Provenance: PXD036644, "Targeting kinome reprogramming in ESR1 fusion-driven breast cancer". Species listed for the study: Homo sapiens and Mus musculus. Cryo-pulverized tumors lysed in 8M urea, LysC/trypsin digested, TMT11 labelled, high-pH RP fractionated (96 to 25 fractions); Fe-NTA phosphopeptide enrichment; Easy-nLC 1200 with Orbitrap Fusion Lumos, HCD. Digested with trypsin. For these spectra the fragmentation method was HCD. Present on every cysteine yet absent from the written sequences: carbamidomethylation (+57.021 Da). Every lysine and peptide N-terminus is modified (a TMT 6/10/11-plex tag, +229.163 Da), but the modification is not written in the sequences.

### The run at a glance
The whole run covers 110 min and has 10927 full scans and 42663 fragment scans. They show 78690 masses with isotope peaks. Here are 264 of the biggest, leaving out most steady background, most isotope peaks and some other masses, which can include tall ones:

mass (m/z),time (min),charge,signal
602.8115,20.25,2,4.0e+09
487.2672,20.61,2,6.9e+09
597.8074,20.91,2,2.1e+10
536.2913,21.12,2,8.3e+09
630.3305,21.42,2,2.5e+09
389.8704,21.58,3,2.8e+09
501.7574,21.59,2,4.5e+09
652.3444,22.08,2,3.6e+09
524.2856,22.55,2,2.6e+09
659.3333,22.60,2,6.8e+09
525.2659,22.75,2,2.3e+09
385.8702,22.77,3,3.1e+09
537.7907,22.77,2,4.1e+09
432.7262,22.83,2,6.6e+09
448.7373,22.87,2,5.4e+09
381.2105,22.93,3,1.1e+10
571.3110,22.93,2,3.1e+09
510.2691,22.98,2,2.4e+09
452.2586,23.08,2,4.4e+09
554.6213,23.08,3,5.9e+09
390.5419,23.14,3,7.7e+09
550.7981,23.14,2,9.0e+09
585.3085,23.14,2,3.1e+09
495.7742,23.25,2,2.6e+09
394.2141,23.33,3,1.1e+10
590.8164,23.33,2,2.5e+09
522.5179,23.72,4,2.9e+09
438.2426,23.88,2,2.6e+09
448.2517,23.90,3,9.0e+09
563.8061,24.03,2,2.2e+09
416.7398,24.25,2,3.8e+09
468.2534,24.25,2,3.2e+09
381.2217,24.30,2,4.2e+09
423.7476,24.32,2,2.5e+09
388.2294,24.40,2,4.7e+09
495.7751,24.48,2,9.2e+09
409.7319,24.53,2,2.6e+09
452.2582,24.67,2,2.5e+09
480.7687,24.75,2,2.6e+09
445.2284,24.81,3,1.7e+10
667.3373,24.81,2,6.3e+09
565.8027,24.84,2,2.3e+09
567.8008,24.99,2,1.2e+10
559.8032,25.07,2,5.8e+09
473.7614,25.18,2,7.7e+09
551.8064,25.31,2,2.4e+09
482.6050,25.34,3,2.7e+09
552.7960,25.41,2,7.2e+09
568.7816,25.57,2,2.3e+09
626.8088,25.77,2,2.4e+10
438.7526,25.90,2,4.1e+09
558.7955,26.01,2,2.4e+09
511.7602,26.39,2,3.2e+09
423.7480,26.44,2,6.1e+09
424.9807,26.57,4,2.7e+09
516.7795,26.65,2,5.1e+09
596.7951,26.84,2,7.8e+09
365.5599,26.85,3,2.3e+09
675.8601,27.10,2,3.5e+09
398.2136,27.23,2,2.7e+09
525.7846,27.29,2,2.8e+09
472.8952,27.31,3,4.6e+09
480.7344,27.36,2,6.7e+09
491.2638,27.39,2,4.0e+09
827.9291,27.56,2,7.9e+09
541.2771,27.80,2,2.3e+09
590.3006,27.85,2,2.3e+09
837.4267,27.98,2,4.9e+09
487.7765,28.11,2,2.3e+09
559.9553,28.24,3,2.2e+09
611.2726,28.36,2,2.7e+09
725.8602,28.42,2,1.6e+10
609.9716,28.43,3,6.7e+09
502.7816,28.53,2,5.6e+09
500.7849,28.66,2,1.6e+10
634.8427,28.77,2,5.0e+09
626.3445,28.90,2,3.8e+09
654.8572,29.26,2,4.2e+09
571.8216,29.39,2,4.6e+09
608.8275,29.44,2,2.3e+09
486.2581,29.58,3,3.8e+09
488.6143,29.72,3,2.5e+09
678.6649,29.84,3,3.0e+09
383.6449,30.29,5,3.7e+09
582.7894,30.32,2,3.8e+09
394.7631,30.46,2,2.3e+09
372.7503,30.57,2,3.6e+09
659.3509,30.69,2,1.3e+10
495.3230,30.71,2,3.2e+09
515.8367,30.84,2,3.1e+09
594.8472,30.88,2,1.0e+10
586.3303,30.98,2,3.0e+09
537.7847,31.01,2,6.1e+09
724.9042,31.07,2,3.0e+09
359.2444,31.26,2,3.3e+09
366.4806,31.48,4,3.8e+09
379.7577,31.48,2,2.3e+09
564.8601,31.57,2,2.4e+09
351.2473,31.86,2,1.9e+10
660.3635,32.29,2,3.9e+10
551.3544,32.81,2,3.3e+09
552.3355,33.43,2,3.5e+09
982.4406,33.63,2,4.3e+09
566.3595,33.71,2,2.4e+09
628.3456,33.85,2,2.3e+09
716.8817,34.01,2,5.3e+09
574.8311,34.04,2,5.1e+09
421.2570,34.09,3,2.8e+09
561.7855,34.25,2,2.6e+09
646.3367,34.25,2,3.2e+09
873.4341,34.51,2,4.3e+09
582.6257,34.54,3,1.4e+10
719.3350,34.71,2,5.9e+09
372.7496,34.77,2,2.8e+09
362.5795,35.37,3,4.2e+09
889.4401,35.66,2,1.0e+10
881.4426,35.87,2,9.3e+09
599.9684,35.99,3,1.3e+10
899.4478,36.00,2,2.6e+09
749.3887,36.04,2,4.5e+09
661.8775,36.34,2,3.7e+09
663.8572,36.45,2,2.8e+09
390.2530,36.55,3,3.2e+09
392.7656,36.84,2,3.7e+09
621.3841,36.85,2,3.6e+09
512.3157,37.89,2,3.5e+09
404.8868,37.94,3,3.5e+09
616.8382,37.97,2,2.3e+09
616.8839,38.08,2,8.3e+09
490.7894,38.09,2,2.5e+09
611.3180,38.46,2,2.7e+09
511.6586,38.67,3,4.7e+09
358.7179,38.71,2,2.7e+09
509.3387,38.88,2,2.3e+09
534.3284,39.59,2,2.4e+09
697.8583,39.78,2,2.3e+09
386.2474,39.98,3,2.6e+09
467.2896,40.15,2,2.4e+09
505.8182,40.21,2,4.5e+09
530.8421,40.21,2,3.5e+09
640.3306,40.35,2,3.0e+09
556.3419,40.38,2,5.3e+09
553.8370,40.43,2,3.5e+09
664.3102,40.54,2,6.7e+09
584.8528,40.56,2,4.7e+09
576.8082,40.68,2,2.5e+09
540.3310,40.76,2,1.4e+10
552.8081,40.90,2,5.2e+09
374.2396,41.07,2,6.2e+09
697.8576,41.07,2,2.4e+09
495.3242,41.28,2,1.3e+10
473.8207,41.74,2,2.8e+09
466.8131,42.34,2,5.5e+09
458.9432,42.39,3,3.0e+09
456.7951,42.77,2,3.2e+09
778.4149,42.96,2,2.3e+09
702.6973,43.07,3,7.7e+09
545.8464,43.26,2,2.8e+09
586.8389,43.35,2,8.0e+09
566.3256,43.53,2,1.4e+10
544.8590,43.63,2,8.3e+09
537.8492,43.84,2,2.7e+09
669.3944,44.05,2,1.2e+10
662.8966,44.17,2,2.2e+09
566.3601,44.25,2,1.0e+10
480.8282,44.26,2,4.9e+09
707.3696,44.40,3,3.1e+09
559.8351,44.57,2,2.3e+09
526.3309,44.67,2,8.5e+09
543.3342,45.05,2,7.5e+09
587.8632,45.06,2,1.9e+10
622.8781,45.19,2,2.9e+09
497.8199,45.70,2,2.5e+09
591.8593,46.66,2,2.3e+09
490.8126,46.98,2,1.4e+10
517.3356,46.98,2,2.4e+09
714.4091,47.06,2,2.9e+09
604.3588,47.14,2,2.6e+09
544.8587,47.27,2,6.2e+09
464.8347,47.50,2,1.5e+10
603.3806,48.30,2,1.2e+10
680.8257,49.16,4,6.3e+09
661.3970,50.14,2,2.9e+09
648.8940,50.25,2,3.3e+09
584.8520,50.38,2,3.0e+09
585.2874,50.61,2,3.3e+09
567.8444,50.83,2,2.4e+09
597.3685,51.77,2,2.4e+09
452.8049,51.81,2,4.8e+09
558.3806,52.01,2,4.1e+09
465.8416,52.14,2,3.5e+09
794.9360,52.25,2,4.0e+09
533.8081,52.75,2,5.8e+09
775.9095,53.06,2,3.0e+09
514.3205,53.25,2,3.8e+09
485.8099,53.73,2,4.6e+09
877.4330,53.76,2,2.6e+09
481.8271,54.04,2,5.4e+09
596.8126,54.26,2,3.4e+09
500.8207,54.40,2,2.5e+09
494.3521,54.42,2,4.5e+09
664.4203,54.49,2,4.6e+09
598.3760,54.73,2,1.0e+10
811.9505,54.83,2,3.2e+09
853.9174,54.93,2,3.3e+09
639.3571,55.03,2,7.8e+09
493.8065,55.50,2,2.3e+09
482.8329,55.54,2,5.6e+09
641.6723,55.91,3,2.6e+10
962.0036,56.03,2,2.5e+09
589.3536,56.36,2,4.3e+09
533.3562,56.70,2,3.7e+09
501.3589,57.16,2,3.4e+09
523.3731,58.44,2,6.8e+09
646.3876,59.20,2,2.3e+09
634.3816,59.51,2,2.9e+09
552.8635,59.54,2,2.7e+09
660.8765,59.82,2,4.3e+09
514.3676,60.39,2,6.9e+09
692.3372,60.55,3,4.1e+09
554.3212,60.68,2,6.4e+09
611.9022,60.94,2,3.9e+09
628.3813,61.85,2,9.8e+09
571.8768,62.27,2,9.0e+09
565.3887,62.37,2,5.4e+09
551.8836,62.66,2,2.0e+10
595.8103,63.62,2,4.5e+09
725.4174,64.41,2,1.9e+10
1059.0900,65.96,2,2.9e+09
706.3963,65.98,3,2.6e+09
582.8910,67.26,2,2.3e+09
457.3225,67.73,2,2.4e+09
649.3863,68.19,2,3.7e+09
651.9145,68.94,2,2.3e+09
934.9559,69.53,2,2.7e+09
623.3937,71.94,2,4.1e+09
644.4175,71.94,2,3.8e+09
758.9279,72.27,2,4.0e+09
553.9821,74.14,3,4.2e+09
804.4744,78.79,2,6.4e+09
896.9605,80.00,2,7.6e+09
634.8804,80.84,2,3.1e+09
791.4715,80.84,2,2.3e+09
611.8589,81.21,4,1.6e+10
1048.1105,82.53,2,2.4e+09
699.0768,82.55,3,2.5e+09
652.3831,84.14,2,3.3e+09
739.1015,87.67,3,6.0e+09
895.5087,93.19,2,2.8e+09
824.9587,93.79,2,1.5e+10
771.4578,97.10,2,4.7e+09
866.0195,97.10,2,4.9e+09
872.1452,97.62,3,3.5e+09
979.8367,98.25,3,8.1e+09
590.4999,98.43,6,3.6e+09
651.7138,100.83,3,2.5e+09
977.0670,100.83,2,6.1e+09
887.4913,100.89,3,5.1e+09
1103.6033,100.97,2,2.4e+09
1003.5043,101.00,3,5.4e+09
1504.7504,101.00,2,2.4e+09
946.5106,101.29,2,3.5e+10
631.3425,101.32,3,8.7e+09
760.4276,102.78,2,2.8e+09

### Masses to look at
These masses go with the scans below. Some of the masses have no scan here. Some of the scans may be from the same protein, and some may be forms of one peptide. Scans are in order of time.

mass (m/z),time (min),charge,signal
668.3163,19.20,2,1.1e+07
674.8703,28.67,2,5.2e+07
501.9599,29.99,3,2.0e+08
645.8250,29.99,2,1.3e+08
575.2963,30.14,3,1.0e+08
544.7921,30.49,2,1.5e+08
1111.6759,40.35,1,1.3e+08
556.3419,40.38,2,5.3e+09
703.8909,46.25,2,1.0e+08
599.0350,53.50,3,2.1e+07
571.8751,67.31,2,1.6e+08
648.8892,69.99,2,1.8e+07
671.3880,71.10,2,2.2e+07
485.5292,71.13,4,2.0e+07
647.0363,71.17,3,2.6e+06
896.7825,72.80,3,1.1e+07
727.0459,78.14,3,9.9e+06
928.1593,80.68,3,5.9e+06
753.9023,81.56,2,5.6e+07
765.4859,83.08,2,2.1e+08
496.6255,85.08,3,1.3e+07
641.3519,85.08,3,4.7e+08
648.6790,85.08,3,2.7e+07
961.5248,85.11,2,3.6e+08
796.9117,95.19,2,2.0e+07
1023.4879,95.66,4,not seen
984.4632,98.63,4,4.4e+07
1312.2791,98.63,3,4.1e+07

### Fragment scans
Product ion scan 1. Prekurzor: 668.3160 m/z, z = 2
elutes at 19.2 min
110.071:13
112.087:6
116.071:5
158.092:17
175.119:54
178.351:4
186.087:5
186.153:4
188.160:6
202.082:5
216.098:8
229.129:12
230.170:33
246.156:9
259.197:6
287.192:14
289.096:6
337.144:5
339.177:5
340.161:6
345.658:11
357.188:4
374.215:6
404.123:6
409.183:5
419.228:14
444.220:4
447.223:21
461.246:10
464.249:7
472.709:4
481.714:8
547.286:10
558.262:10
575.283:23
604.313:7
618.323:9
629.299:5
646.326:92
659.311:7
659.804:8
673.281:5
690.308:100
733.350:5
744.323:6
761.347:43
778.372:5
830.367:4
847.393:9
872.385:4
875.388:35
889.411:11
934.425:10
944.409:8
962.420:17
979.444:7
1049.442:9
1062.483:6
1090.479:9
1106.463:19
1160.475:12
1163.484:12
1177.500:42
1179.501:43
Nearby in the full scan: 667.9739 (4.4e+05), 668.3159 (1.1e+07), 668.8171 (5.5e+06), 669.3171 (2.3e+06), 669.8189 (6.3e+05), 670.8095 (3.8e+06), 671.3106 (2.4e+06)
Top hit: GCQDANSQAR (confidence 99%)
Fragment annotation: b4 = 690.31 | y6 = 646.33 | y1 = 175.12 | b5 = 761.35 | b6 = 875.39 | cleaved tag = 230.17 | b3 = 575.28 | b2 = 447.22 | b7 = 962.42 | y1-NH3 = 158.09 | b1 = 287.19 | a2 = 419.23 | y2-NH3 = 229.13 | y8 = 889.41 | a3 = 547.29 | a7 = 934.43 | y4 = 461.25 | b8 = 1090.48 | y9 = 1049.44 | y2 = 246.16 | a6 = 847.39 | precursor-NH3^2 = 659.80 | b7-H2O = 944.41 | int. SQ = 216.10 | precursor-H2O^2 = 659.31 | int. CQD = 404.12 | immonium R-NH3 = 112.09 | y3 = 374.22 | a8 = 1062.48 | a1 = 259.20 | b5-NH3 = 744.32 | int. CQ = 289.10 | int. AN = 186.09 | y6-NH3 = 629.30 | int. NS = 202.08 | a5 = 733.35 | b4-NH3 = 673.28 | y8-NH3 = 872.39 | y3-NH3 = 357.19 | y4-NH3 = 444.22

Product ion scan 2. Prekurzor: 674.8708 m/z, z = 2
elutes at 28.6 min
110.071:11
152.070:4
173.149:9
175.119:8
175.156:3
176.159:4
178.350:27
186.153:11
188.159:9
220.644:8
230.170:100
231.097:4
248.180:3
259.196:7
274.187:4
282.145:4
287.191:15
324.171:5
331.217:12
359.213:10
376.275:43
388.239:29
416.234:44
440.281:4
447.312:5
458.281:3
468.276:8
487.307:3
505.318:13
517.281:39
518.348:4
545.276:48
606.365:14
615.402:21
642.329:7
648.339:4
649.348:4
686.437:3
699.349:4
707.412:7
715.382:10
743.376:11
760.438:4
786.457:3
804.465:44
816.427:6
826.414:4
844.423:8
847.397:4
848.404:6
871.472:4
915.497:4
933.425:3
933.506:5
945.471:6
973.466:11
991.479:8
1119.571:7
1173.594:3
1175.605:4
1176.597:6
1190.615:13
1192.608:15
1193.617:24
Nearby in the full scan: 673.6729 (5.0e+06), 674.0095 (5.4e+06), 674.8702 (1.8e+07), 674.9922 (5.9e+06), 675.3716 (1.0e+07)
Top hit: GEEPTTEK (confidence 90%)
Fragment annotation: cleaved tag = 230.17 | b3 = 545.28 | y5 = 804.47 | b2 = 416.23 | y1 = 376.28 | a3 = 517.28 | a2 = 388.24 | b1 = 287.19 | y3 = 606.37 | y2 = 505.32 | b5 = 743.38 | b7 = 973.47 | a5 = 715.38 | b6 = 844.42 | y4 = 707.41 | b4 = 642.33 | a1 = 259.20 | a7 = 945.47 | a6 = 816.43 | y6 = 933.51 | int. TE = 231.10 | b6-H2O = 826.41 | y6-H2O = 915.50 | y5-H2O = 786.46 | y2-H2O = 487.31

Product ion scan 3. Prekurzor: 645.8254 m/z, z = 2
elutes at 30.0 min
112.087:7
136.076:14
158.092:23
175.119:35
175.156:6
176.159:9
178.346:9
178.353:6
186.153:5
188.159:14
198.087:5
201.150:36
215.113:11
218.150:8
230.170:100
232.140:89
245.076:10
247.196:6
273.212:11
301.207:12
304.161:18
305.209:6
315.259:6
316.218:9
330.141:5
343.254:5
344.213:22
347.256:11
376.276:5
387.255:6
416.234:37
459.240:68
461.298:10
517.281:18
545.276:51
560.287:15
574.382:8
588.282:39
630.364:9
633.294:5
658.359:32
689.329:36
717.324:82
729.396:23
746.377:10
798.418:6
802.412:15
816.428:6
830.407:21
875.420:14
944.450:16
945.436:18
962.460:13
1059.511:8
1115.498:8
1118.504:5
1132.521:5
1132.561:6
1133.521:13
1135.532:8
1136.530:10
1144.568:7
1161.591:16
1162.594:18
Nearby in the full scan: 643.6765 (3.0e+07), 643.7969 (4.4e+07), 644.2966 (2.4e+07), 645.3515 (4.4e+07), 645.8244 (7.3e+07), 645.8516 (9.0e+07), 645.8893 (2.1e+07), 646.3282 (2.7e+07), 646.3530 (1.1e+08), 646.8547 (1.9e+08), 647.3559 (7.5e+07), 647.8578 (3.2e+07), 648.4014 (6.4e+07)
Top hit: ADELASQDGR (confidence 99%)
Fragment annotation: cleaved tag = 230.17 | y2 = 232.14 | b3 = 545.28 | b2 = 416.23 | y1 = 175.12 | b4 = 658.36 | y1-NH3 = 158.09 | b5 = 729.40 | a3 = 517.28 | y8 = 875.42 | b1 = 301.21 | a1 = 273.21 | y2-NH3 = 215.11 | y7 = 746.38 | a4 = 630.36 | b8 = 1059.51 | immonium R-NH3 = 112.09 | b6 = 816.43 | b6-H2O = 798.42 | y6 = 633.29 | y3-NH3 = 330.14

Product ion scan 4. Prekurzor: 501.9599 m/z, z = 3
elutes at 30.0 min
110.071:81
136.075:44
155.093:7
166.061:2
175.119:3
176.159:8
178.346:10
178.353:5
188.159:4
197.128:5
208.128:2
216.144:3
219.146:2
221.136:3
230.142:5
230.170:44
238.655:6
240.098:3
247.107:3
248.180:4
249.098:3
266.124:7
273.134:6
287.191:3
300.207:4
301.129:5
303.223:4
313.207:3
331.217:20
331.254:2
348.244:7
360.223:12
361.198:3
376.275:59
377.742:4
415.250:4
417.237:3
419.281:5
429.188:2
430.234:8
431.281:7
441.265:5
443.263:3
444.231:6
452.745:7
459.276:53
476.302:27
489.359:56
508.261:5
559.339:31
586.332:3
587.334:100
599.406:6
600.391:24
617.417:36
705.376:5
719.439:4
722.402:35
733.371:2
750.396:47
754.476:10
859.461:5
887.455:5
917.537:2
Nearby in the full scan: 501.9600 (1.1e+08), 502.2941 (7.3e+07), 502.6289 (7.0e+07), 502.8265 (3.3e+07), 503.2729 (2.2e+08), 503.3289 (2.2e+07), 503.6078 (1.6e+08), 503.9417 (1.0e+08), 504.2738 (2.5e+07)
Top hit: TQQYHQLK (confidence 99%)
Fragment annotation: b3 = 587.33 | immonium H = 110.07 | y1 = 376.28 | y2 = 489.36 | b2 = 459.28 | b4 = 750.40 | cleaved tag = 230.17 | immonium Y = 136.08 | y3 = 617.42 | a4 = 722.40 | a3 = 559.34 | y3-NH3 = 600.39 | b1 = 331.22 | y4 = 754.48 | int. HQ = 266.12 | a2 = 431.28 | int. YH-CO = 273.13 | y3-H2O = 599.41 | b5^2 = 444.23 | int. YH = 301.13 | b5 = 887.46 | b6^2 = 508.26 | a5 = 859.46 | b2-H2O = 441.27 | a1 = 303.22 | y4^2 = 377.74 | b4-NH3 = 733.37 | int. QYH = 429.19 | y5 = 917.54

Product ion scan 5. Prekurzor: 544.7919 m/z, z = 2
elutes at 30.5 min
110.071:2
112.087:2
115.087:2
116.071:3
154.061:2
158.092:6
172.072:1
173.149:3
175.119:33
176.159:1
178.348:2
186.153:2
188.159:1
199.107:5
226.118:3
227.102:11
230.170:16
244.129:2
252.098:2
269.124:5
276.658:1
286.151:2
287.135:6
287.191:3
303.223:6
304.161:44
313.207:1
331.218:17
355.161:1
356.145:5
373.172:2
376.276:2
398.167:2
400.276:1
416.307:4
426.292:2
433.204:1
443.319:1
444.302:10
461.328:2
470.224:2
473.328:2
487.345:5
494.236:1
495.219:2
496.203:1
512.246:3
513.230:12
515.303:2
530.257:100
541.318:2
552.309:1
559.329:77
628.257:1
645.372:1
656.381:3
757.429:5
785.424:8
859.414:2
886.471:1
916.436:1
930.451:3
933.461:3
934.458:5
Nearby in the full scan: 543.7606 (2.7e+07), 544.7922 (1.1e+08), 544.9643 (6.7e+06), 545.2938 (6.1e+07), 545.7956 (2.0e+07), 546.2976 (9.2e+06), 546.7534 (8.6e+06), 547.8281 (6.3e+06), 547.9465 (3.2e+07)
Top hit: TIDPEER (confidence 90%); TLDPEER (confidence 5%)
Fragment annotation, taking the likeliest candidate: y4 = 530.26 | b3 = 559.33 | y2 = 304.16 | y1 = 175.12 | b1 = 331.22 | cleaved tag = 230.17 | y4-NH3 = 513.23 | int. PE = 227.10 | b2 = 444.30 | b5 = 785.42 | y1-NH3 = 158.09 | y2-NH3 = 287.14 | a1 = 303.22 | a5 = 757.43 | int. PEE = 356.15 | int. PE-CO = 199.11 | a2 = 416.31 | b4 = 656.38 | y4-H2O = 512.25 | y2-H2O = 286.15 | immonium R-NH3 = 112.09 | b3-H2O = 541.32 | b2-H2O = 426.29 | y5-NH3 = 628.26 | y3 = 433.20

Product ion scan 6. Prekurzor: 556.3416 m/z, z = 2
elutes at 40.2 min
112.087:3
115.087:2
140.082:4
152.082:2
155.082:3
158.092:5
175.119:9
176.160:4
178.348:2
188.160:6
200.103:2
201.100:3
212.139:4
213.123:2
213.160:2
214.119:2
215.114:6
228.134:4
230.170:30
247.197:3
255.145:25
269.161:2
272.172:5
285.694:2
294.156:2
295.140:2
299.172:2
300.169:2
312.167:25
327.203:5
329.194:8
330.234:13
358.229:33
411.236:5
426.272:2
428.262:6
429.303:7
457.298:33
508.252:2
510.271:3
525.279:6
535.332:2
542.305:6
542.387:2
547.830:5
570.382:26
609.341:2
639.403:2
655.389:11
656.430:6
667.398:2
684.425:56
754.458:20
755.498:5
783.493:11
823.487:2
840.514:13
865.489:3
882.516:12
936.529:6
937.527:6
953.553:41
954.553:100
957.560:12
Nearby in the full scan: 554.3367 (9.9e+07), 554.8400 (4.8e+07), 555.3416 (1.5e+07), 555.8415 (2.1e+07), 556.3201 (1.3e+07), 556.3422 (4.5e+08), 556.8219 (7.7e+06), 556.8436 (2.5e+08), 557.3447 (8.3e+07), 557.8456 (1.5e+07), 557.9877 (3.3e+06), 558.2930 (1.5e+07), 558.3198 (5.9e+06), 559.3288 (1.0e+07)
Top hit: QVLNVGPR (confidence 99%)
Fragment annotation: b4 = 684.43 | b1 = 358.23 | b2 = 457.30 | cleaved tag = 230.17 | b3 = 570.38 | y2-NH3 = 255.15 | y3-NH3 = 312.17 | y7 = 754.46 | a1 = 330.23 | b6 = 840.51 | y6 = 655.39 | b5 = 783.49 | y1 = 175.12 | y3 = 329.19 | a2 = 429.30 | y5-NH3 = 525.28 | a4 = 656.43 | y4 = 428.26 | y5 = 542.31 | int. VLN = 327.20 | y1-NH3 = 158.09 | a5 = 755.50 | y2 = 272.17 | y4-NH3 = 411.24 | precursor-NH3^2 = 547.83 | int. LN = 228.13 | int. GP = 155.08 | immonium R-NH3 = 112.09 | a3 = 542.39 | b6-NH3 = 823.49 | b4-NH3 = 667.40 | int. NV = 214.12 | int. VLNV = 426.27 | int. VL = 213.16

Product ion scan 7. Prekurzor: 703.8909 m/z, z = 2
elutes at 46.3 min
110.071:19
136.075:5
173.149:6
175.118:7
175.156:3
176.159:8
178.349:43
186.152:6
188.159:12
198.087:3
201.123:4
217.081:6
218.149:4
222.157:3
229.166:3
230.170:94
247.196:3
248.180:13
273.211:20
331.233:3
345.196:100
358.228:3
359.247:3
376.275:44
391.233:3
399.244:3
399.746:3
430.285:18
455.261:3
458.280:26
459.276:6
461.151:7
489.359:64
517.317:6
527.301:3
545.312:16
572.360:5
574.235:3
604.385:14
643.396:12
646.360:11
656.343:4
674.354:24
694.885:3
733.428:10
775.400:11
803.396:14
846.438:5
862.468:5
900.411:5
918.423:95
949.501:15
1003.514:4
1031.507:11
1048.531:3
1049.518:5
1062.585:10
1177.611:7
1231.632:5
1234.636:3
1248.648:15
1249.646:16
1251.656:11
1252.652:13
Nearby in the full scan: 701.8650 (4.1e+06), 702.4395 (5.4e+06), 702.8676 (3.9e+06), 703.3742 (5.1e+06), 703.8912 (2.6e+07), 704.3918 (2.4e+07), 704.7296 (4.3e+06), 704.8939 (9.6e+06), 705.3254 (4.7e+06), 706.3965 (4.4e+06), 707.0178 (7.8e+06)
Top hit: DISEEDIK (confidence 99%)
Fragment annotation: b1 = 345.20 | b6 = 918.42 | cleaved tag = 230.17 | y2 = 489.36 | y1 = 376.28 | b2 = 458.28 | b4 = 674.35 | a2 = 430.29 | b3 = 545.31 | y6 = 949.50 | b5 = 803.40 | y3 = 604.39 | a4 = 646.36 | a5 = 775.40 | b7 = 1031.51 | y7 = 1062.59 | y4 = 733.43 | int. SEED = 461.15 | a3 = 517.32 | int. SE = 217.08 | y5 = 862.47 | b6-H2O = 900.41 | a7 = 1003.51 | int. IS = 201.12 | b4-H2O = 656.34 | precursor-H2O^2 = 694.89 | b3-H2O = 527.30 | y1-NH3 = 359.25

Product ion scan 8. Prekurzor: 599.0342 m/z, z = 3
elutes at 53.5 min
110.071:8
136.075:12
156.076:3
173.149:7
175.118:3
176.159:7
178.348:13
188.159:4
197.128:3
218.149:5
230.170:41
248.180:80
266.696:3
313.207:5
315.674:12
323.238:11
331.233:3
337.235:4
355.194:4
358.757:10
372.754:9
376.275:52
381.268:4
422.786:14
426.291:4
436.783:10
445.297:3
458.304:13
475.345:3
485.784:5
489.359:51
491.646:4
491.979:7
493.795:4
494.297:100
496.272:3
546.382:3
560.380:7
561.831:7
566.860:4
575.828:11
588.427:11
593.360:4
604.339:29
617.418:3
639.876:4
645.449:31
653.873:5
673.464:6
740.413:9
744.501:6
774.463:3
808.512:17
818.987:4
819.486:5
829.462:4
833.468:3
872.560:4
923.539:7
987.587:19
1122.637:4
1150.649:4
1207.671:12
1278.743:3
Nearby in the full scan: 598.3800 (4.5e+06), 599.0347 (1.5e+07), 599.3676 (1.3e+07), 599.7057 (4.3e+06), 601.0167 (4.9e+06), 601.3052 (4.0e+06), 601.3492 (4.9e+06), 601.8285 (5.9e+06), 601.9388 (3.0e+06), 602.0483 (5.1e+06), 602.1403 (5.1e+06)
Top hit: none found

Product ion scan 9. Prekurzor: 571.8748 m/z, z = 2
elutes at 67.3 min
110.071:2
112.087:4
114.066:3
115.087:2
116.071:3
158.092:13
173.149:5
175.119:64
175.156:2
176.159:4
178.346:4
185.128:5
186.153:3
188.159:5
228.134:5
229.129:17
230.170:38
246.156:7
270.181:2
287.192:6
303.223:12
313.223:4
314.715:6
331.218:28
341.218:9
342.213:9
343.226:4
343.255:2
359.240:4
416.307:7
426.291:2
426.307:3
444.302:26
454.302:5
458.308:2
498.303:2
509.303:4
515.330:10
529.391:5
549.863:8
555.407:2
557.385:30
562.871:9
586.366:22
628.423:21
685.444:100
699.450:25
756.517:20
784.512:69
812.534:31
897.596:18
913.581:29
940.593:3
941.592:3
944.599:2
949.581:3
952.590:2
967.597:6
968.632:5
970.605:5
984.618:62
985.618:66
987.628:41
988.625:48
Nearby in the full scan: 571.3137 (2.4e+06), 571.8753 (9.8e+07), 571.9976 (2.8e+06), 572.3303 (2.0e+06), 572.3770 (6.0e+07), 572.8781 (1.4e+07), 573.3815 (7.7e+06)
Top hit: TLLAGVIAR (confidence 99%)
Fragment annotation: b5 = 685.44 | b6 = 784.51 | y1 = 175.12 | cleaved tag = 230.17 | y8 = 812.53 | b3 = 557.39 | b1 = 331.22 | b2 = 444.30 | y7 = 699.45 | y6 = 586.37 | b4 = 628.42 | a6 = 756.52 | b7 = 897.60 | y2-NH3 = 229.13 | y1-NH3 = 158.09 | a1 = 303.22 | y5 = 515.33 | precursor-H2O^2 = 562.87 | int. LAGV = 341.22 | y3-NH3 = 342.21 | y2 = 246.16 | a2 = 416.31 | int. LA = 185.13 | b8 = 968.63 | a3 = 529.39 | int. AGV = 228.13 | y3 = 359.24 | immonium R-NH3 = 112.09 | b2-H2O = 426.29 | y4 = 458.31 | y5-NH3 = 498.30 | int. GVI = 270.18

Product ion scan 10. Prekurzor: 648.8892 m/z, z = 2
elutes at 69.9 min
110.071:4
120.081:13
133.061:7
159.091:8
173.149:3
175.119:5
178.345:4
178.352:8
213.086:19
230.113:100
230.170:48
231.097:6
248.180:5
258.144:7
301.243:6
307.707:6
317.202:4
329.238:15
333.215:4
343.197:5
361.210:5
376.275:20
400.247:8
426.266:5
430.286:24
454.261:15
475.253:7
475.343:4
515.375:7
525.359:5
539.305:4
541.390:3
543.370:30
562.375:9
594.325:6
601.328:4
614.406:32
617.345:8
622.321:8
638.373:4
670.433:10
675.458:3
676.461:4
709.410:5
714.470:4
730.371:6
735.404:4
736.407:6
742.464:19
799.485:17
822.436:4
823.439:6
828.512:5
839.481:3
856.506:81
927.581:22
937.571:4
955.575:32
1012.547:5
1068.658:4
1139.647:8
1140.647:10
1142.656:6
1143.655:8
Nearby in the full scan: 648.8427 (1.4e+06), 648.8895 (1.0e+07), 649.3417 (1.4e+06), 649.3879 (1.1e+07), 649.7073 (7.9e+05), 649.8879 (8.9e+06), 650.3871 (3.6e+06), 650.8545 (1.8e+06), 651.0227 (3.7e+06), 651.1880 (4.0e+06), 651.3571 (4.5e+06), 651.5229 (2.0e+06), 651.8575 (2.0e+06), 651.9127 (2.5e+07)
Top hit: MNFISVK (confidence 90%)
Fragment annotation: cleaved tag = 230.17 | y1 = 376.28 | immonium F = 120.08 | y3 = 562.38 | b3 = 622.32 | b2 = 475.25 | a3 = 594.33 | b1 = 361.21 | a1 = 333.22 | b5 = 822.44 | b4 = 735.40 | y2 = 475.34 | y4 = 675.46

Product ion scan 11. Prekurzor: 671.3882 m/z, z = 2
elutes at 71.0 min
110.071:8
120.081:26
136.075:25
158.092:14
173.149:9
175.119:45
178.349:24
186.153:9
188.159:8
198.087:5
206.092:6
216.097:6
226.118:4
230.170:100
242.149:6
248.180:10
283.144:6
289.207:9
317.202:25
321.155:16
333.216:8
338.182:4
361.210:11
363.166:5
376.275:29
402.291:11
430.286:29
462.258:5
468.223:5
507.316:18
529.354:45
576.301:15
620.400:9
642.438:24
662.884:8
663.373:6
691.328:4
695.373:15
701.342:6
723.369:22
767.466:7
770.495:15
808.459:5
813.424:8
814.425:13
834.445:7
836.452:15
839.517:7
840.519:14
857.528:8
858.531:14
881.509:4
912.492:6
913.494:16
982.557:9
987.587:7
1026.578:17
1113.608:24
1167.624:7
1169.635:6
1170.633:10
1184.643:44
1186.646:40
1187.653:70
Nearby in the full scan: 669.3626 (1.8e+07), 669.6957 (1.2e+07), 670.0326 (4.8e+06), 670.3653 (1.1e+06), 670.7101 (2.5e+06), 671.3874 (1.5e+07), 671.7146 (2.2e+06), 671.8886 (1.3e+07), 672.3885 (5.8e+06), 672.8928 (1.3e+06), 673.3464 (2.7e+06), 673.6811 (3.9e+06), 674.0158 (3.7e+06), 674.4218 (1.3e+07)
Top hit: SIVLQSFYR (confidence 99%)
Fragment annotation: cleaved tag = 230.17 | b3 = 529.35 | y1 = 175.12 | b2 = 430.29 | immonium F = 120.08 | immonium Y = 136.08 | b1 = 317.20 | b4 = 642.44 | y2-NH3 = 321.16 | b5 = 770.50 | y1-NH3 = 158.09 | a2 = 402.29 | a1 = 289.21 | b6 = 857.53 | y6 = 813.42 | b6-H2O = 839.52 | y7 = 912.49 | int. QSF = 363.17 | y3-NH3 = 468.22 | y2 = 338.18

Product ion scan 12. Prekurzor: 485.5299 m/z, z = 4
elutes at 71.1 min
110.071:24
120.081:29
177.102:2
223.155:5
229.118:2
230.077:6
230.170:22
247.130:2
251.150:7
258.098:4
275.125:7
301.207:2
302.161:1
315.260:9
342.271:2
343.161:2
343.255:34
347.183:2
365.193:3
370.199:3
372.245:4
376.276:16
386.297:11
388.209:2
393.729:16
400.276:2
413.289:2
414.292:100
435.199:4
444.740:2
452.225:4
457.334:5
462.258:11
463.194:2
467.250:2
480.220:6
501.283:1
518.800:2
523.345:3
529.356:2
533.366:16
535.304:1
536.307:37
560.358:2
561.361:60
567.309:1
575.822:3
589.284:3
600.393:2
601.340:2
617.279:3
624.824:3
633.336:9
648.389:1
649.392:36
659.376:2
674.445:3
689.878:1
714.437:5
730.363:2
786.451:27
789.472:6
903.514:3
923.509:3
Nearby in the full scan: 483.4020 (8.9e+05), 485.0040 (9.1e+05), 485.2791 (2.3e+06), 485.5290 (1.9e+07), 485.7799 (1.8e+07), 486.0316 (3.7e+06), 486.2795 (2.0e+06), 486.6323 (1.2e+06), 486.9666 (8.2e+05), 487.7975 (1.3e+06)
Top hit: LAFIDNLHHLCK (confidence 99%)
Fragment annotation: b2 = 414.29 | b3 = 561.36 | y2 = 536.31 | y3 = 649.39 | b1 = 343.26 | immonium F = 120.08 | y4 = 786.45 | immonium H = 110.07 | cleaved tag = 230.17 | y4^2 = 393.73 | y1 = 376.28 | a3 = 533.37 | a2 = 386.30 | y5^2 = 462.26 | a1 = 315.26 | y8^2 = 633.34 | int. LH = 251.15 | int. HH = 275.13 | b5 = 789.47 | int. DNLH = 480.22 | int. DN = 230.08 | int. LH-CO = 223.16 | y7^2 = 575.82 | b4 = 674.45 | b6 = 903.51 | int. NLH = 365.19 | y5 = 923.51 | y8-NH3^2 = 624.82 | int. HH-CO = 247.13 | int. IDN = 343.16 | int. LHH = 388.21 | y6^2 = 518.80 | int. ID = 229.12 | y9^2 = 689.88 | y7-NH3^2 = 567.31

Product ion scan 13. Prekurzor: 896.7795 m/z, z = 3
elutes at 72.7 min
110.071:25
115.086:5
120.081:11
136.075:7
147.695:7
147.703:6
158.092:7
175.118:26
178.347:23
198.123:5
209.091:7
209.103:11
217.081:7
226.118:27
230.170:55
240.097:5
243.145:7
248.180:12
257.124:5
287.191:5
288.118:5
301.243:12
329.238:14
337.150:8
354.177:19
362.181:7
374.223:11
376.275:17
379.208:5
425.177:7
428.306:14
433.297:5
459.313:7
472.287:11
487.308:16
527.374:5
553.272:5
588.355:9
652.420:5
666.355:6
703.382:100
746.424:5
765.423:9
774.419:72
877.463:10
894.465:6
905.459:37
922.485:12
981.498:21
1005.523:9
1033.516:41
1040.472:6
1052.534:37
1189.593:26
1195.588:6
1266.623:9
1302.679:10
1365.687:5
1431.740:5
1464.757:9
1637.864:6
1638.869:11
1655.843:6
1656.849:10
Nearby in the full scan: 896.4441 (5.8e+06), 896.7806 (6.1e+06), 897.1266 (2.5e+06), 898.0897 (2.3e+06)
Top hit: GSITDAMQPQQLHASEVLSSGFR (confidence 90%)
Fragment annotation: b5 = 703.38 | b6 = 774.42 | cleaved tag = 230.17 | b8 = 1033.52 | b7 = 905.46 | y10 = 1052.53 | int. QP = 226.12 | y11 = 1189.59 | y1 = 175.12 | immonium H = 110.07 | y9 = 981.50 | int. QPQ = 354.18 | b3 = 487.31 | immonium F = 120.08 | int. HA = 209.10 | b2 = 374.22 | y15 M+1 = 1656.85 | y12 = 1302.68 | a7 = 877.46 | b4 = 588.36 | y7 = 765.42 | a8 = 1005.52 | int. TD = 217.08 | int. HASE = 425.18 | a3 = 459.31 | y3-NH3 = 362.18 | y1-NH3 = 158.09 | y8 = 894.47 | y15 = 1655.84 | y6 = 666.36 | y5 = 553.27 | int. QQ = 257.12 | y3 = 379.21 | int. TDA = 288.12 | a6 = 746.42 | int. QP-CO = 198.12 | b1 = 287.19

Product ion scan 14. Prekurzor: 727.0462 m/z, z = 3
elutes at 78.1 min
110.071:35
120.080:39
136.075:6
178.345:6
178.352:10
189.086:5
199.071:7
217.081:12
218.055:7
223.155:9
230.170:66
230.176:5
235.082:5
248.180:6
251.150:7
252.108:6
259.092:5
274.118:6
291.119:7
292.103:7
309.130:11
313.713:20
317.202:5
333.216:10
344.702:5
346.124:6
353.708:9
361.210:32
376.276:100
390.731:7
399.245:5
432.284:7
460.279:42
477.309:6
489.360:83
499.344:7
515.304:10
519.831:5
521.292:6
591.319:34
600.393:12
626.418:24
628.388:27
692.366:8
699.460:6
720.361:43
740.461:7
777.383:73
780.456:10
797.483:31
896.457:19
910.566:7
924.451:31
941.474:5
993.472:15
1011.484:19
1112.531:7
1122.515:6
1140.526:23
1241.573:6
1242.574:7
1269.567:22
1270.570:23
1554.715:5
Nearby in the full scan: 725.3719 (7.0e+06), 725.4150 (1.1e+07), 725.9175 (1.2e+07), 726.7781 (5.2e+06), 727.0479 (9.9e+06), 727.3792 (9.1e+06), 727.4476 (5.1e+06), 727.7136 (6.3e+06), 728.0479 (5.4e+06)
Top hit: MVMEGFSEEIGNHLK (confidence 99%)
Fragment annotation: y1 = 376.28 | y2 = 489.36 | b5 = 777.38 | cleaved tag = 230.17 | b4 = 720.36 | b2 = 460.28 | immonium F = 120.08 | immonium H = 110.07 | b3 = 591.32 | b1 = 361.21 | y5 = 797.48 | b6 = 924.45 | y3 = 626.42 | b9 M+1 = 1270.57 | b8 = 1140.53 | b9 = 1269.57 | y3^2 = 313.71 | a6 = 896.46 | b7 = 1011.48 | b7-H2O = 993.47 | int. SE = 217.08 | int. GNH = 309.13 | y5-NH3 = 780.46 | a1 = 333.22 | int. HL-CO = 223.16 | a4 = 692.37 | y6 = 910.57 | int. HL = 251.15 | y4 = 740.46 | a2 = 432.28 | a8 = 1112.53 | y5-NH3^2 = 390.73 | int. SE-H2O = 199.07 | a9 M+1 = 1242.57 | int. NH = 252.11 | int. SEE = 346.12 | a9 = 1241.57 | b8-H2O = 1122.52 | y5^2 = 399.25 | int. EE = 259.09 | int. SE-CO = 189.09

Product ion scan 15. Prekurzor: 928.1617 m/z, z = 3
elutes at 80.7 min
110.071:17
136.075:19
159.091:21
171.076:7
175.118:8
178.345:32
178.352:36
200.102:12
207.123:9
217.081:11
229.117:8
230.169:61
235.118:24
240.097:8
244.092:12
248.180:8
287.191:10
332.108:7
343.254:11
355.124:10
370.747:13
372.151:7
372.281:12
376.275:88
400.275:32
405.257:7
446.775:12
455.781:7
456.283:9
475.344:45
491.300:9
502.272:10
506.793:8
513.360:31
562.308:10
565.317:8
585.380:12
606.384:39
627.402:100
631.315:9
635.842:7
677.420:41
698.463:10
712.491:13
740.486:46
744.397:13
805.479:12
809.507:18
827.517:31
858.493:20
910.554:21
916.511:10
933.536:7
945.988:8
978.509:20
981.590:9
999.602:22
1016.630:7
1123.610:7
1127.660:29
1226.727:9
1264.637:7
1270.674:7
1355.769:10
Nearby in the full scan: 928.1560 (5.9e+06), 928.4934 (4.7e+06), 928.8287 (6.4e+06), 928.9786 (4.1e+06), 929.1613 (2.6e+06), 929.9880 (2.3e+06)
Top hit: GIINLSTAQVEYSEDQQAMVK (confidence 99%)
Fragment annotation: b4 = 627.40 | y1 = 376.28 | cleaved tag = 230.17 | b5 = 740.49 | y2 = 475.34 | y4 = 677.42 | y3 = 606.38 | b2 = 400.28 | b6 = 827.52 | b3 = 513.36 | b9 = 1127.66 | b8 = 999.60 | b7-H2O = 910.55 | immonium Y = 136.08 | b6-H2O = 809.51 | a5 = 712.49 | a2 = 372.28 | int. DQ = 244.09 | y5 = 805.48 | int. AQ = 200.10 | int. SE = 217.08 | b11 = 1355.77 | b1 = 287.19 | y6-NH3 = 916.51 | b8-H2O = 981.59 | b10 = 1226.73 | int. VE = 229.12 | y6 = 933.54 | int. DQQ = 372.15 | int. SED = 332.11 | y9 = 1264.64

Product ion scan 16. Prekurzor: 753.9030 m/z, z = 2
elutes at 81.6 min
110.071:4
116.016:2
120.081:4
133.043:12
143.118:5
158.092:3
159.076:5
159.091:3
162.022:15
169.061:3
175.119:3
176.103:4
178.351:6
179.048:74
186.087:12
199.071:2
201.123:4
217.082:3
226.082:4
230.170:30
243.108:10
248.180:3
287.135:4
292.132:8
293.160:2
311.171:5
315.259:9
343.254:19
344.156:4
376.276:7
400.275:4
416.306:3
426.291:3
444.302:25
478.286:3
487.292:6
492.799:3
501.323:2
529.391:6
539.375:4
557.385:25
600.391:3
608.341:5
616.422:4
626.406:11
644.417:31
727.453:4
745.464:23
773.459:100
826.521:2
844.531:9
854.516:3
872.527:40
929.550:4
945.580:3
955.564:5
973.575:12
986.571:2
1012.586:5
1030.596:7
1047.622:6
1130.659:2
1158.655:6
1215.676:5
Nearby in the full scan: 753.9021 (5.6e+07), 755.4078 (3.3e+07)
Top hit: LTLSEVTGQGLC (confidence 99%)
Fragment annotation: b5 = 773.46 | y1 = 179.05 | b6 = 872.53 | b4 = 644.42 | cleaved tag = 230.17 | b3 = 557.39 | b2 = 444.30 | a5 = 745.46 | b1 = 343.25 | immonium C(cam) = 133.04 | b7 = 973.58 | int. GQ = 186.09 | b4-H2O = 626.41 | int. GQG = 243.11 | a1 = 315.26 | a6 = 844.53 | y2 = 292.13 | b8 = 1030.60 | b9 = 1158.66 | a3 = 529.39 | int. TG = 159.08 | b7-H2O = 955.56 | b8-H2O = 1012.59 | b10 = 1215.68 | b3-H2O = 539.38 | a4 = 616.42 | int. TGQ = 287.14 | int. LS = 201.12 | int. TGQG = 344.16 | int. SE = 217.08 | b6-H2O = 854.52 | b2-H2O = 426.29 | a2 = 416.31 | a7 = 945.58 | int. GQ-CO = 158.09 | int. SE-H2O = 199.07 | a9 = 1130.66

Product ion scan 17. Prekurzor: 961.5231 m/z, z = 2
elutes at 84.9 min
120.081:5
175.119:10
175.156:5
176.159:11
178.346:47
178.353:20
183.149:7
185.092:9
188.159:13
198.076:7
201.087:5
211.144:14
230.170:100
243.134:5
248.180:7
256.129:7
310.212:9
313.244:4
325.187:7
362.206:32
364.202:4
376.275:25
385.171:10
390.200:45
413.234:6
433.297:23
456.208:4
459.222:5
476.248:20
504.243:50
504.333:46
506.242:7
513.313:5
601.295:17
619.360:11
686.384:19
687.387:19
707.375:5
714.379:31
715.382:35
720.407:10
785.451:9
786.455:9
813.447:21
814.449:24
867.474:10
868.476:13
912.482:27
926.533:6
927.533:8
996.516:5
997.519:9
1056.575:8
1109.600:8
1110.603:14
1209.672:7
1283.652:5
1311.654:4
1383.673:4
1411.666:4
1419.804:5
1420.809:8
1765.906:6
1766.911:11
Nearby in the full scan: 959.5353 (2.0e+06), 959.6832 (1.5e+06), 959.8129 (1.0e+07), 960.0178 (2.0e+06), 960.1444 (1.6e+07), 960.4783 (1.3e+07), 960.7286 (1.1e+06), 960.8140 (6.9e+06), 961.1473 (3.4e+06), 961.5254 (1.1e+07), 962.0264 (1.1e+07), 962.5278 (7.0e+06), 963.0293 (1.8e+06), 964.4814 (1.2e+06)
Top hit: CNPLVLEFTDAGK (confidence 99%)
Fragment annotation: cleaved tag = 230.17 | b2 = 504.24 | y3 = 504.33 | b1 = 390.20 | a1 = 362.21 | b4 = 714.38 | y1 = 376.28 | y2 = 433.30 | b5 = 813.45 | a2 = 476.25 | a4 = 686.38 | b3 = 601.30 | y4 = 619.36 | y6 = 867.47 | y5 = 720.41 | a5 = 785.45 | int. PLV = 310.21 | y8 = 1109.60 | int. NPL = 325.19 | b6 = 926.53 | y7 = 996.52 | immonium F = 120.08

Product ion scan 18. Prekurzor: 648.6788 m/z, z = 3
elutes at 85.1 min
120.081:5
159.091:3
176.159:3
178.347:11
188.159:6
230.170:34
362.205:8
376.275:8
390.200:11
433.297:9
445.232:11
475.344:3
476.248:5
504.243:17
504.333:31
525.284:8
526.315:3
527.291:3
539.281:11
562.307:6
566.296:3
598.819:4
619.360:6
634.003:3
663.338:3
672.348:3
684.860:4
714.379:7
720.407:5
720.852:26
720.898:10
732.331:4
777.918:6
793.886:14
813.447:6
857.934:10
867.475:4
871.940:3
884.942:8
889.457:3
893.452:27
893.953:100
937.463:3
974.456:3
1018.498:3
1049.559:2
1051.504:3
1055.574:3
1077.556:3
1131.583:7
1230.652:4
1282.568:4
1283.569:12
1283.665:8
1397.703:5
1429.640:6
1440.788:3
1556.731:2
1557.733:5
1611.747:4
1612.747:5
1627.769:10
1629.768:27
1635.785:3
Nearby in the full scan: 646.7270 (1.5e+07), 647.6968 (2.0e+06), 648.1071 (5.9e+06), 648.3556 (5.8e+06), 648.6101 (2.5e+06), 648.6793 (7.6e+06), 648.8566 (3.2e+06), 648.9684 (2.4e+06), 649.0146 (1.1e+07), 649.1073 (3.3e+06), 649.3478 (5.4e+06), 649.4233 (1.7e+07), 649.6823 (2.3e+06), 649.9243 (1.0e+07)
Relative to scan 17, the neutral mass is about 21.98 Da heavier. Recurring here: that scan's b4, b5, y1, y2, y3, y4, y5 and y6. Moved by the same mass: that scan's y7 to 1018.50, y8 to 1131.58.
Top hit: CNPLVLEFTDAGK and a sodium ion in place of a proton (+21.982 Da), position not fixed by the fragments (confidence 90%)
Fragment annotation: cleaved tag = 230.17 | y3 = 504.33 | b2 = 504.24 | b1 = 390.20 | y11^2 = 720.90 | y2 = 433.30 | a1 = 362.21 | y1 = 376.28 | b4 = 714.38 | y8 = 1131.58 | b5 = 813.45 | y4 = 619.36 | y12^2 = 777.92 | a2 = 476.25 | y5 = 720.41 | immonium F = 120.08 | y9 = 1230.65 | y6 = 867.48 | y11 = 1440.79 | y7 = 1018.50 | b7 = 1077.56 | y8^2 = 566.30 | a7 = 1049.56

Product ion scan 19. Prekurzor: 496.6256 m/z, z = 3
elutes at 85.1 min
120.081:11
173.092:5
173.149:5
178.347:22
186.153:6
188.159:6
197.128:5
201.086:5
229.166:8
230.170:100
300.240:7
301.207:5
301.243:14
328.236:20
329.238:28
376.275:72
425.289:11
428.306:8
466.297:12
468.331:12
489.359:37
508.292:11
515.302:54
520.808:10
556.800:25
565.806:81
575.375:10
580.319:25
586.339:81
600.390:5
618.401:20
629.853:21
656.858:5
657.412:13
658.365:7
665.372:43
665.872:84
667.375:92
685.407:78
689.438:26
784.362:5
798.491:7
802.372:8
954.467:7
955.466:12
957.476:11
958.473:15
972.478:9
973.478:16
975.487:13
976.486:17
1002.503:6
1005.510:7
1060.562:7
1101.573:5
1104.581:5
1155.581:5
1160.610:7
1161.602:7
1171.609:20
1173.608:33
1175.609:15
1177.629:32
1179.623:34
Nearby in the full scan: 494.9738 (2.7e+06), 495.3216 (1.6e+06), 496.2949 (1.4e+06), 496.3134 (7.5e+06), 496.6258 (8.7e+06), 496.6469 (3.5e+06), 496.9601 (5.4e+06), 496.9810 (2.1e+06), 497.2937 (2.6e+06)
Top hit: VVDIPCQAK (confidence 90%)
Fragment annotation: cleaved tag = 230.17 | y1 = 376.28 | b1 = 329.24 | y8^2 = 580.32 | a1 = 301.24 | y3 = 575.38 | b2 = 428.31 | y7 = 1060.56

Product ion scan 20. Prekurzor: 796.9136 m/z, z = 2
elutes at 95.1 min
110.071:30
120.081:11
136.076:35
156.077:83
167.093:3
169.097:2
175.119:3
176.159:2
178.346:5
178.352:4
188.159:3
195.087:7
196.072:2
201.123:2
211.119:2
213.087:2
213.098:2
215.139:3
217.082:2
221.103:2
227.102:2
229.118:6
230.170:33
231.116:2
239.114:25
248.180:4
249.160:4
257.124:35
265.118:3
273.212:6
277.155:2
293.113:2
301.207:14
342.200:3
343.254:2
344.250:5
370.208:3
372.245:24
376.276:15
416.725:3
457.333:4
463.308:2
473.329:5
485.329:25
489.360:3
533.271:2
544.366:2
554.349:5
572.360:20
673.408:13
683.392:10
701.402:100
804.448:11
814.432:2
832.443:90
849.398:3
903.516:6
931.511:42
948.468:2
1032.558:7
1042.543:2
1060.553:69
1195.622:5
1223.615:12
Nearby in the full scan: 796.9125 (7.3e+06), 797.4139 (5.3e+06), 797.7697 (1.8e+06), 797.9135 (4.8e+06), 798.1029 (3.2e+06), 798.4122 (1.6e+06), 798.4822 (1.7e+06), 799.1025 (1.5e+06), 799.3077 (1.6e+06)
Top hit: AALSEMVEYITH (confidence 99%)
Fragment annotation: b5 = 701.40 | b6 = 832.44 | y1 = 156.08 | b8 = 1060.55 | b7 = 931.51 | y2 = 257.12 | immonium Y = 136.08 | cleaved tag = 230.17 | immonium H = 110.07 | b3 = 485.33 | y2-H2O = 239.11 | b2 = 372.25 | b4 = 572.36 | b1 = 301.21 | a5 = 673.41 | b9 = 1223.62 | a6 = 804.45 | b5-H2O = 683.39 | a8 = 1032.56 | a7 = 903.52 | a1 = 273.21 | int. VE = 229.12 | a9 = 1195.62 | b4-H2O = 554.35 | a2 = 344.25 | a3 = 457.33 | int. YI-CO = 249.16 | int. IT = 215.14 | int. EY-CO = 265.12 | y3 = 370.21 | b6-H2O = 814.43 | b8-H2O = 1042.54 | int. SE = 217.08 | int. LS = 201.12 | a4 = 544.37 | int. EY = 293.11 | y4 = 533.27 | int. MV = 231.12 | int. YI = 277.16

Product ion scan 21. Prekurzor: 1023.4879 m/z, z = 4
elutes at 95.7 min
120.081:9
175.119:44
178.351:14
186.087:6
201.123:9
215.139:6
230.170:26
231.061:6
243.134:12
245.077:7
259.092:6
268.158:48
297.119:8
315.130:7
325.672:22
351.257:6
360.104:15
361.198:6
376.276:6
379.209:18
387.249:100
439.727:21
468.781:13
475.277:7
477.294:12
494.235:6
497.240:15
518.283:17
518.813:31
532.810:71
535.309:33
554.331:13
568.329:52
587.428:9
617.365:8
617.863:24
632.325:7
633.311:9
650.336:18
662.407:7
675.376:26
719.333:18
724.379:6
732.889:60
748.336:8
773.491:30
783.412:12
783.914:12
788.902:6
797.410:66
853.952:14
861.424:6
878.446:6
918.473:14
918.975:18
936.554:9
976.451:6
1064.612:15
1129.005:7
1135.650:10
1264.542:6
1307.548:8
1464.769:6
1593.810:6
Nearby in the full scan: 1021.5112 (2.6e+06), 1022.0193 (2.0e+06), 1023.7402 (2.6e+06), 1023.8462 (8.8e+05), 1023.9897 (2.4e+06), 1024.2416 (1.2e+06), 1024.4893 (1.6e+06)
Top hit: KADYQAVDDEIEANLEEFDISEDDIDDGFRR (confidence 99%)
Fragment annotation: b3^2 = 387.25 | b5^2 = 532.81 | b10^2 = 797.41 | b9^2 = 732.89 | b6^2 = 568.33 | y4^2 = 268.16 | y1 = 175.12 | y4 = 535.31 | b3 = 773.49 | b8^2 = 675.38 | cleaved tag = 230.17 | b7^2 = 617.86 | y5^2 = 325.67 | y7^2 = 439.73 | b12^2 M+1 = 918.98 | y12^2 = 719.33 | y5 = 650.34 | y4-NH3 = 518.28 | b5 = 1064.61 | y8^2 = 497.24 | int. DDE = 360.10 | b11^2 = 853.95 | b12^2 = 918.47 | b4^2 = 468.78 | int. EI = 243.13 | b6 = 1135.65 | b1 = 587.43 | b4 = 936.55 | immonium F = 120.08 | y5-NH3 = 633.31 | int. IS = 201.12 | y6-NH3 = 748.34 | int. EAN-H2O = 297.12 | y11-NH3 = 1307.55 | int. EAN = 315.13 | int. DE = 245.08 | y5-H2O = 632.33 | int. DD = 231.06 | b9-NH3^2 = 724.38 | int. AN = 186.09 | b10 = 1593.81 | y7 = 878.45 | y8-NH3 = 976.45 | int. GFR = 361.20 | int. EE = 259.09 | y7-NH3 = 861.42 | b10-NH3^2 = 788.90 | int. EI-CO = 215.14 | b9 = 1464.77

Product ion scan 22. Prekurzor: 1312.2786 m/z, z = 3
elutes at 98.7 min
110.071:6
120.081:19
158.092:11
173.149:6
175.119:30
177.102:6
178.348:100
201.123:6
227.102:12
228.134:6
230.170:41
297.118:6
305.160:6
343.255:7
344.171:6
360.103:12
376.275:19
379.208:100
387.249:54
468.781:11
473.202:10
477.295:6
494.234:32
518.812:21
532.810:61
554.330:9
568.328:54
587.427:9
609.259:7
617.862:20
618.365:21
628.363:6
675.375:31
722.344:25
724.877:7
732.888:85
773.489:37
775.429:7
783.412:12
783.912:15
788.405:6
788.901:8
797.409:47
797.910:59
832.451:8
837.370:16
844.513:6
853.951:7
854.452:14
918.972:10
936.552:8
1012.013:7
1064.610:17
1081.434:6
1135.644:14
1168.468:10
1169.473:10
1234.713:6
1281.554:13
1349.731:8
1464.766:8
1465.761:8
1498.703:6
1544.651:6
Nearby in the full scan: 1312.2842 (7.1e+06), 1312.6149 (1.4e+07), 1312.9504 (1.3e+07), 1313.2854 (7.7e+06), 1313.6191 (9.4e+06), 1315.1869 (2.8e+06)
Against scan 21, this peptide measures about 156.11 Da lighter. Recurring here: scan 21's b6^2, b7^2, b8^2, b9, b9^2, b10^2, b11^2 and y1. Moved by the same mass: scan 21's y4 to 379.21 (y3 here), y5 to 494.23 (y4 here), y7 to 722.34 (y6 here).
Top hit: KADYQAVDDEIEANLEEFDISEDDIDDGFR (confidence 99%)
Fragment annotation: y3 = 379.21 | b9^2 = 732.89 | b5^2 = 532.81 | b10^2 M+1 = 797.91 | b6^2 = 568.33 | b3^2 = 387.25 | b10^2 = 797.41 | cleaved tag = 230.17 | b3 = 773.49 | y4 = 494.23 | b8^2 = 675.38 | y1 = 175.12 | y6 = 722.34 | b7^2 M+1 = 618.37 | b7^2 = 617.86 | immonium F = 120.08 | b5 = 1064.61 | y7 = 837.37 | b6 = 1135.64 | y11 = 1281.55 | int. DDE = 360.10 | b4^2 = 468.78 | y1-NH3 = 158.09 | y10 = 1168.47 | y10 M+1 = 1169.47 | b1 = 587.43 | b9 M+1 = 1465.76 | b8 = 1349.73 | b4 = 936.55 | b10-NH3^2 = 788.90 | b9 = 1464.77 | b11^2 = 853.95 | y5 = 609.26 | b7 = 1234.71 | int. IS = 201.12 | b10-H2O^2 = 788.41 | int. NL = 228.13 | y9 = 1081.43 | y2-NH3 = 305.16

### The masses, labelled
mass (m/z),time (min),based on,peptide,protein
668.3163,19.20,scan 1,GCQDANSQAR,ATR
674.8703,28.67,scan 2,GEEPTTEK,-
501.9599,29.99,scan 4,TQQYHQLK,MLV-related proviral Env polyprotein (P10404) (or a close relative)
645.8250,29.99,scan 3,ADELASQDGR,PPP2R5C
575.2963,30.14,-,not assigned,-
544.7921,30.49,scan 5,TIDPEER,CAPN2 (or a close relative)
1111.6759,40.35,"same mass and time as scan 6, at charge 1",QVLNVGPR,a variant or close relative of MLV-related proviral Env polyprotein (P10404)
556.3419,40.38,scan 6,QVLNVGPR,a variant or close relative of MLV-related proviral Env polyprotein (P10404)
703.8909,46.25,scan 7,DISEEDIK,PEX1
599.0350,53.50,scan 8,not assigned,-
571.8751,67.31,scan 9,TLLAGVIAR,PEX1
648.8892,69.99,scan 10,MNFISVK,PEX1
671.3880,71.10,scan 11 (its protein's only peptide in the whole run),SIVLQSFYR,PPM1L (rests on one peptide)
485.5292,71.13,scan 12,LAFIDNLHHLCK,ATR
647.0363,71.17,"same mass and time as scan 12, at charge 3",LAFIDNLHHLCK,ATR
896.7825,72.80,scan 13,GSITDAMQPQQLHASEVLSSGFR,Vwa1
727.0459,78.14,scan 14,MVMEGFSEEIGNHLK,KIF1B
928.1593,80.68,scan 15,GIINLSTAQVEYSEDQQAMVK,KIF1B
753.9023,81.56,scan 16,LTLSEVTGQGLC,MLV-related proviral Env polyprotein (P10404)
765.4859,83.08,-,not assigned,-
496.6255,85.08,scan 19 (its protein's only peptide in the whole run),VVDIPCQAK,SDK2 (rests on one peptide)
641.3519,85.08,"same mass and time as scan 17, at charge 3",CNPLVLEFTDAGK,MLV-related proviral Env polyprotein (P10404)
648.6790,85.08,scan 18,CNPLVLEFTDAGK with a sodium ion in place of a proton (+21.982 Da); the site is not settled,MLV-related proviral Env polyprotein (P10404)
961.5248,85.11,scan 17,CNPLVLEFTDAGK,MLV-related proviral Env polyprotein (P10404)
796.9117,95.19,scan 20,AALSEMVEYITH,PPP2R5C
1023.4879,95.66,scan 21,KADYQAVDDEIEANLEEFDISEDDIDDGFRR,CAPN2
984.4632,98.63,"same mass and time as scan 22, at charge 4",KADYQAVDDEIEANLEEFDISEDDIDDGFR,CAPN2
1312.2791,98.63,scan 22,KADYQAVDDEIEANLEEFDISEDDIDDGFR,CAPN2

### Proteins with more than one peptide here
- Scans 1 and 12: 2 peptides of Serine/threonine-protein kinase ATR (ATR, Q13535). These scans cover residues 780-791 and 1342-1351 of its 2644 residues.
- Scans 3 and 20: 2 peptides of Serine/threonine-protein phosphatase 2A 56 kDa regulatory subunit gamma isoform (PPP2R5C, Q13362). These scans cover residues 71-82 and 515-524 of its 524 residues.
- Scans 4, 6, 16, 17 and 18: 4 peptides of MLV-related proviral Env polyprotein (P10404, Mus musculus) or of its close relatives.
- Scans 5, 21 and 22: 3 peptides of Calpain-2 catalytic subunit (CAPN2, P17655). These scans cover residues 306-312 and 506-536 of its 700 residues. 1 of the peptides could also come from a close relative.
- Scans 7, 9 and 10: 3 peptides of Peroxisomal ATPase PEX1 (PEX1, O43933). These scans cover residues 456-463, 888-896 and 900-906 of its 1283 residues.
- Scans 14 and 15: 2 peptides of Kinesin-like protein KIF1B (KIF1B, O60333). These scans cover residues 1098-1112 and 1743-1763 of its 1816 residues.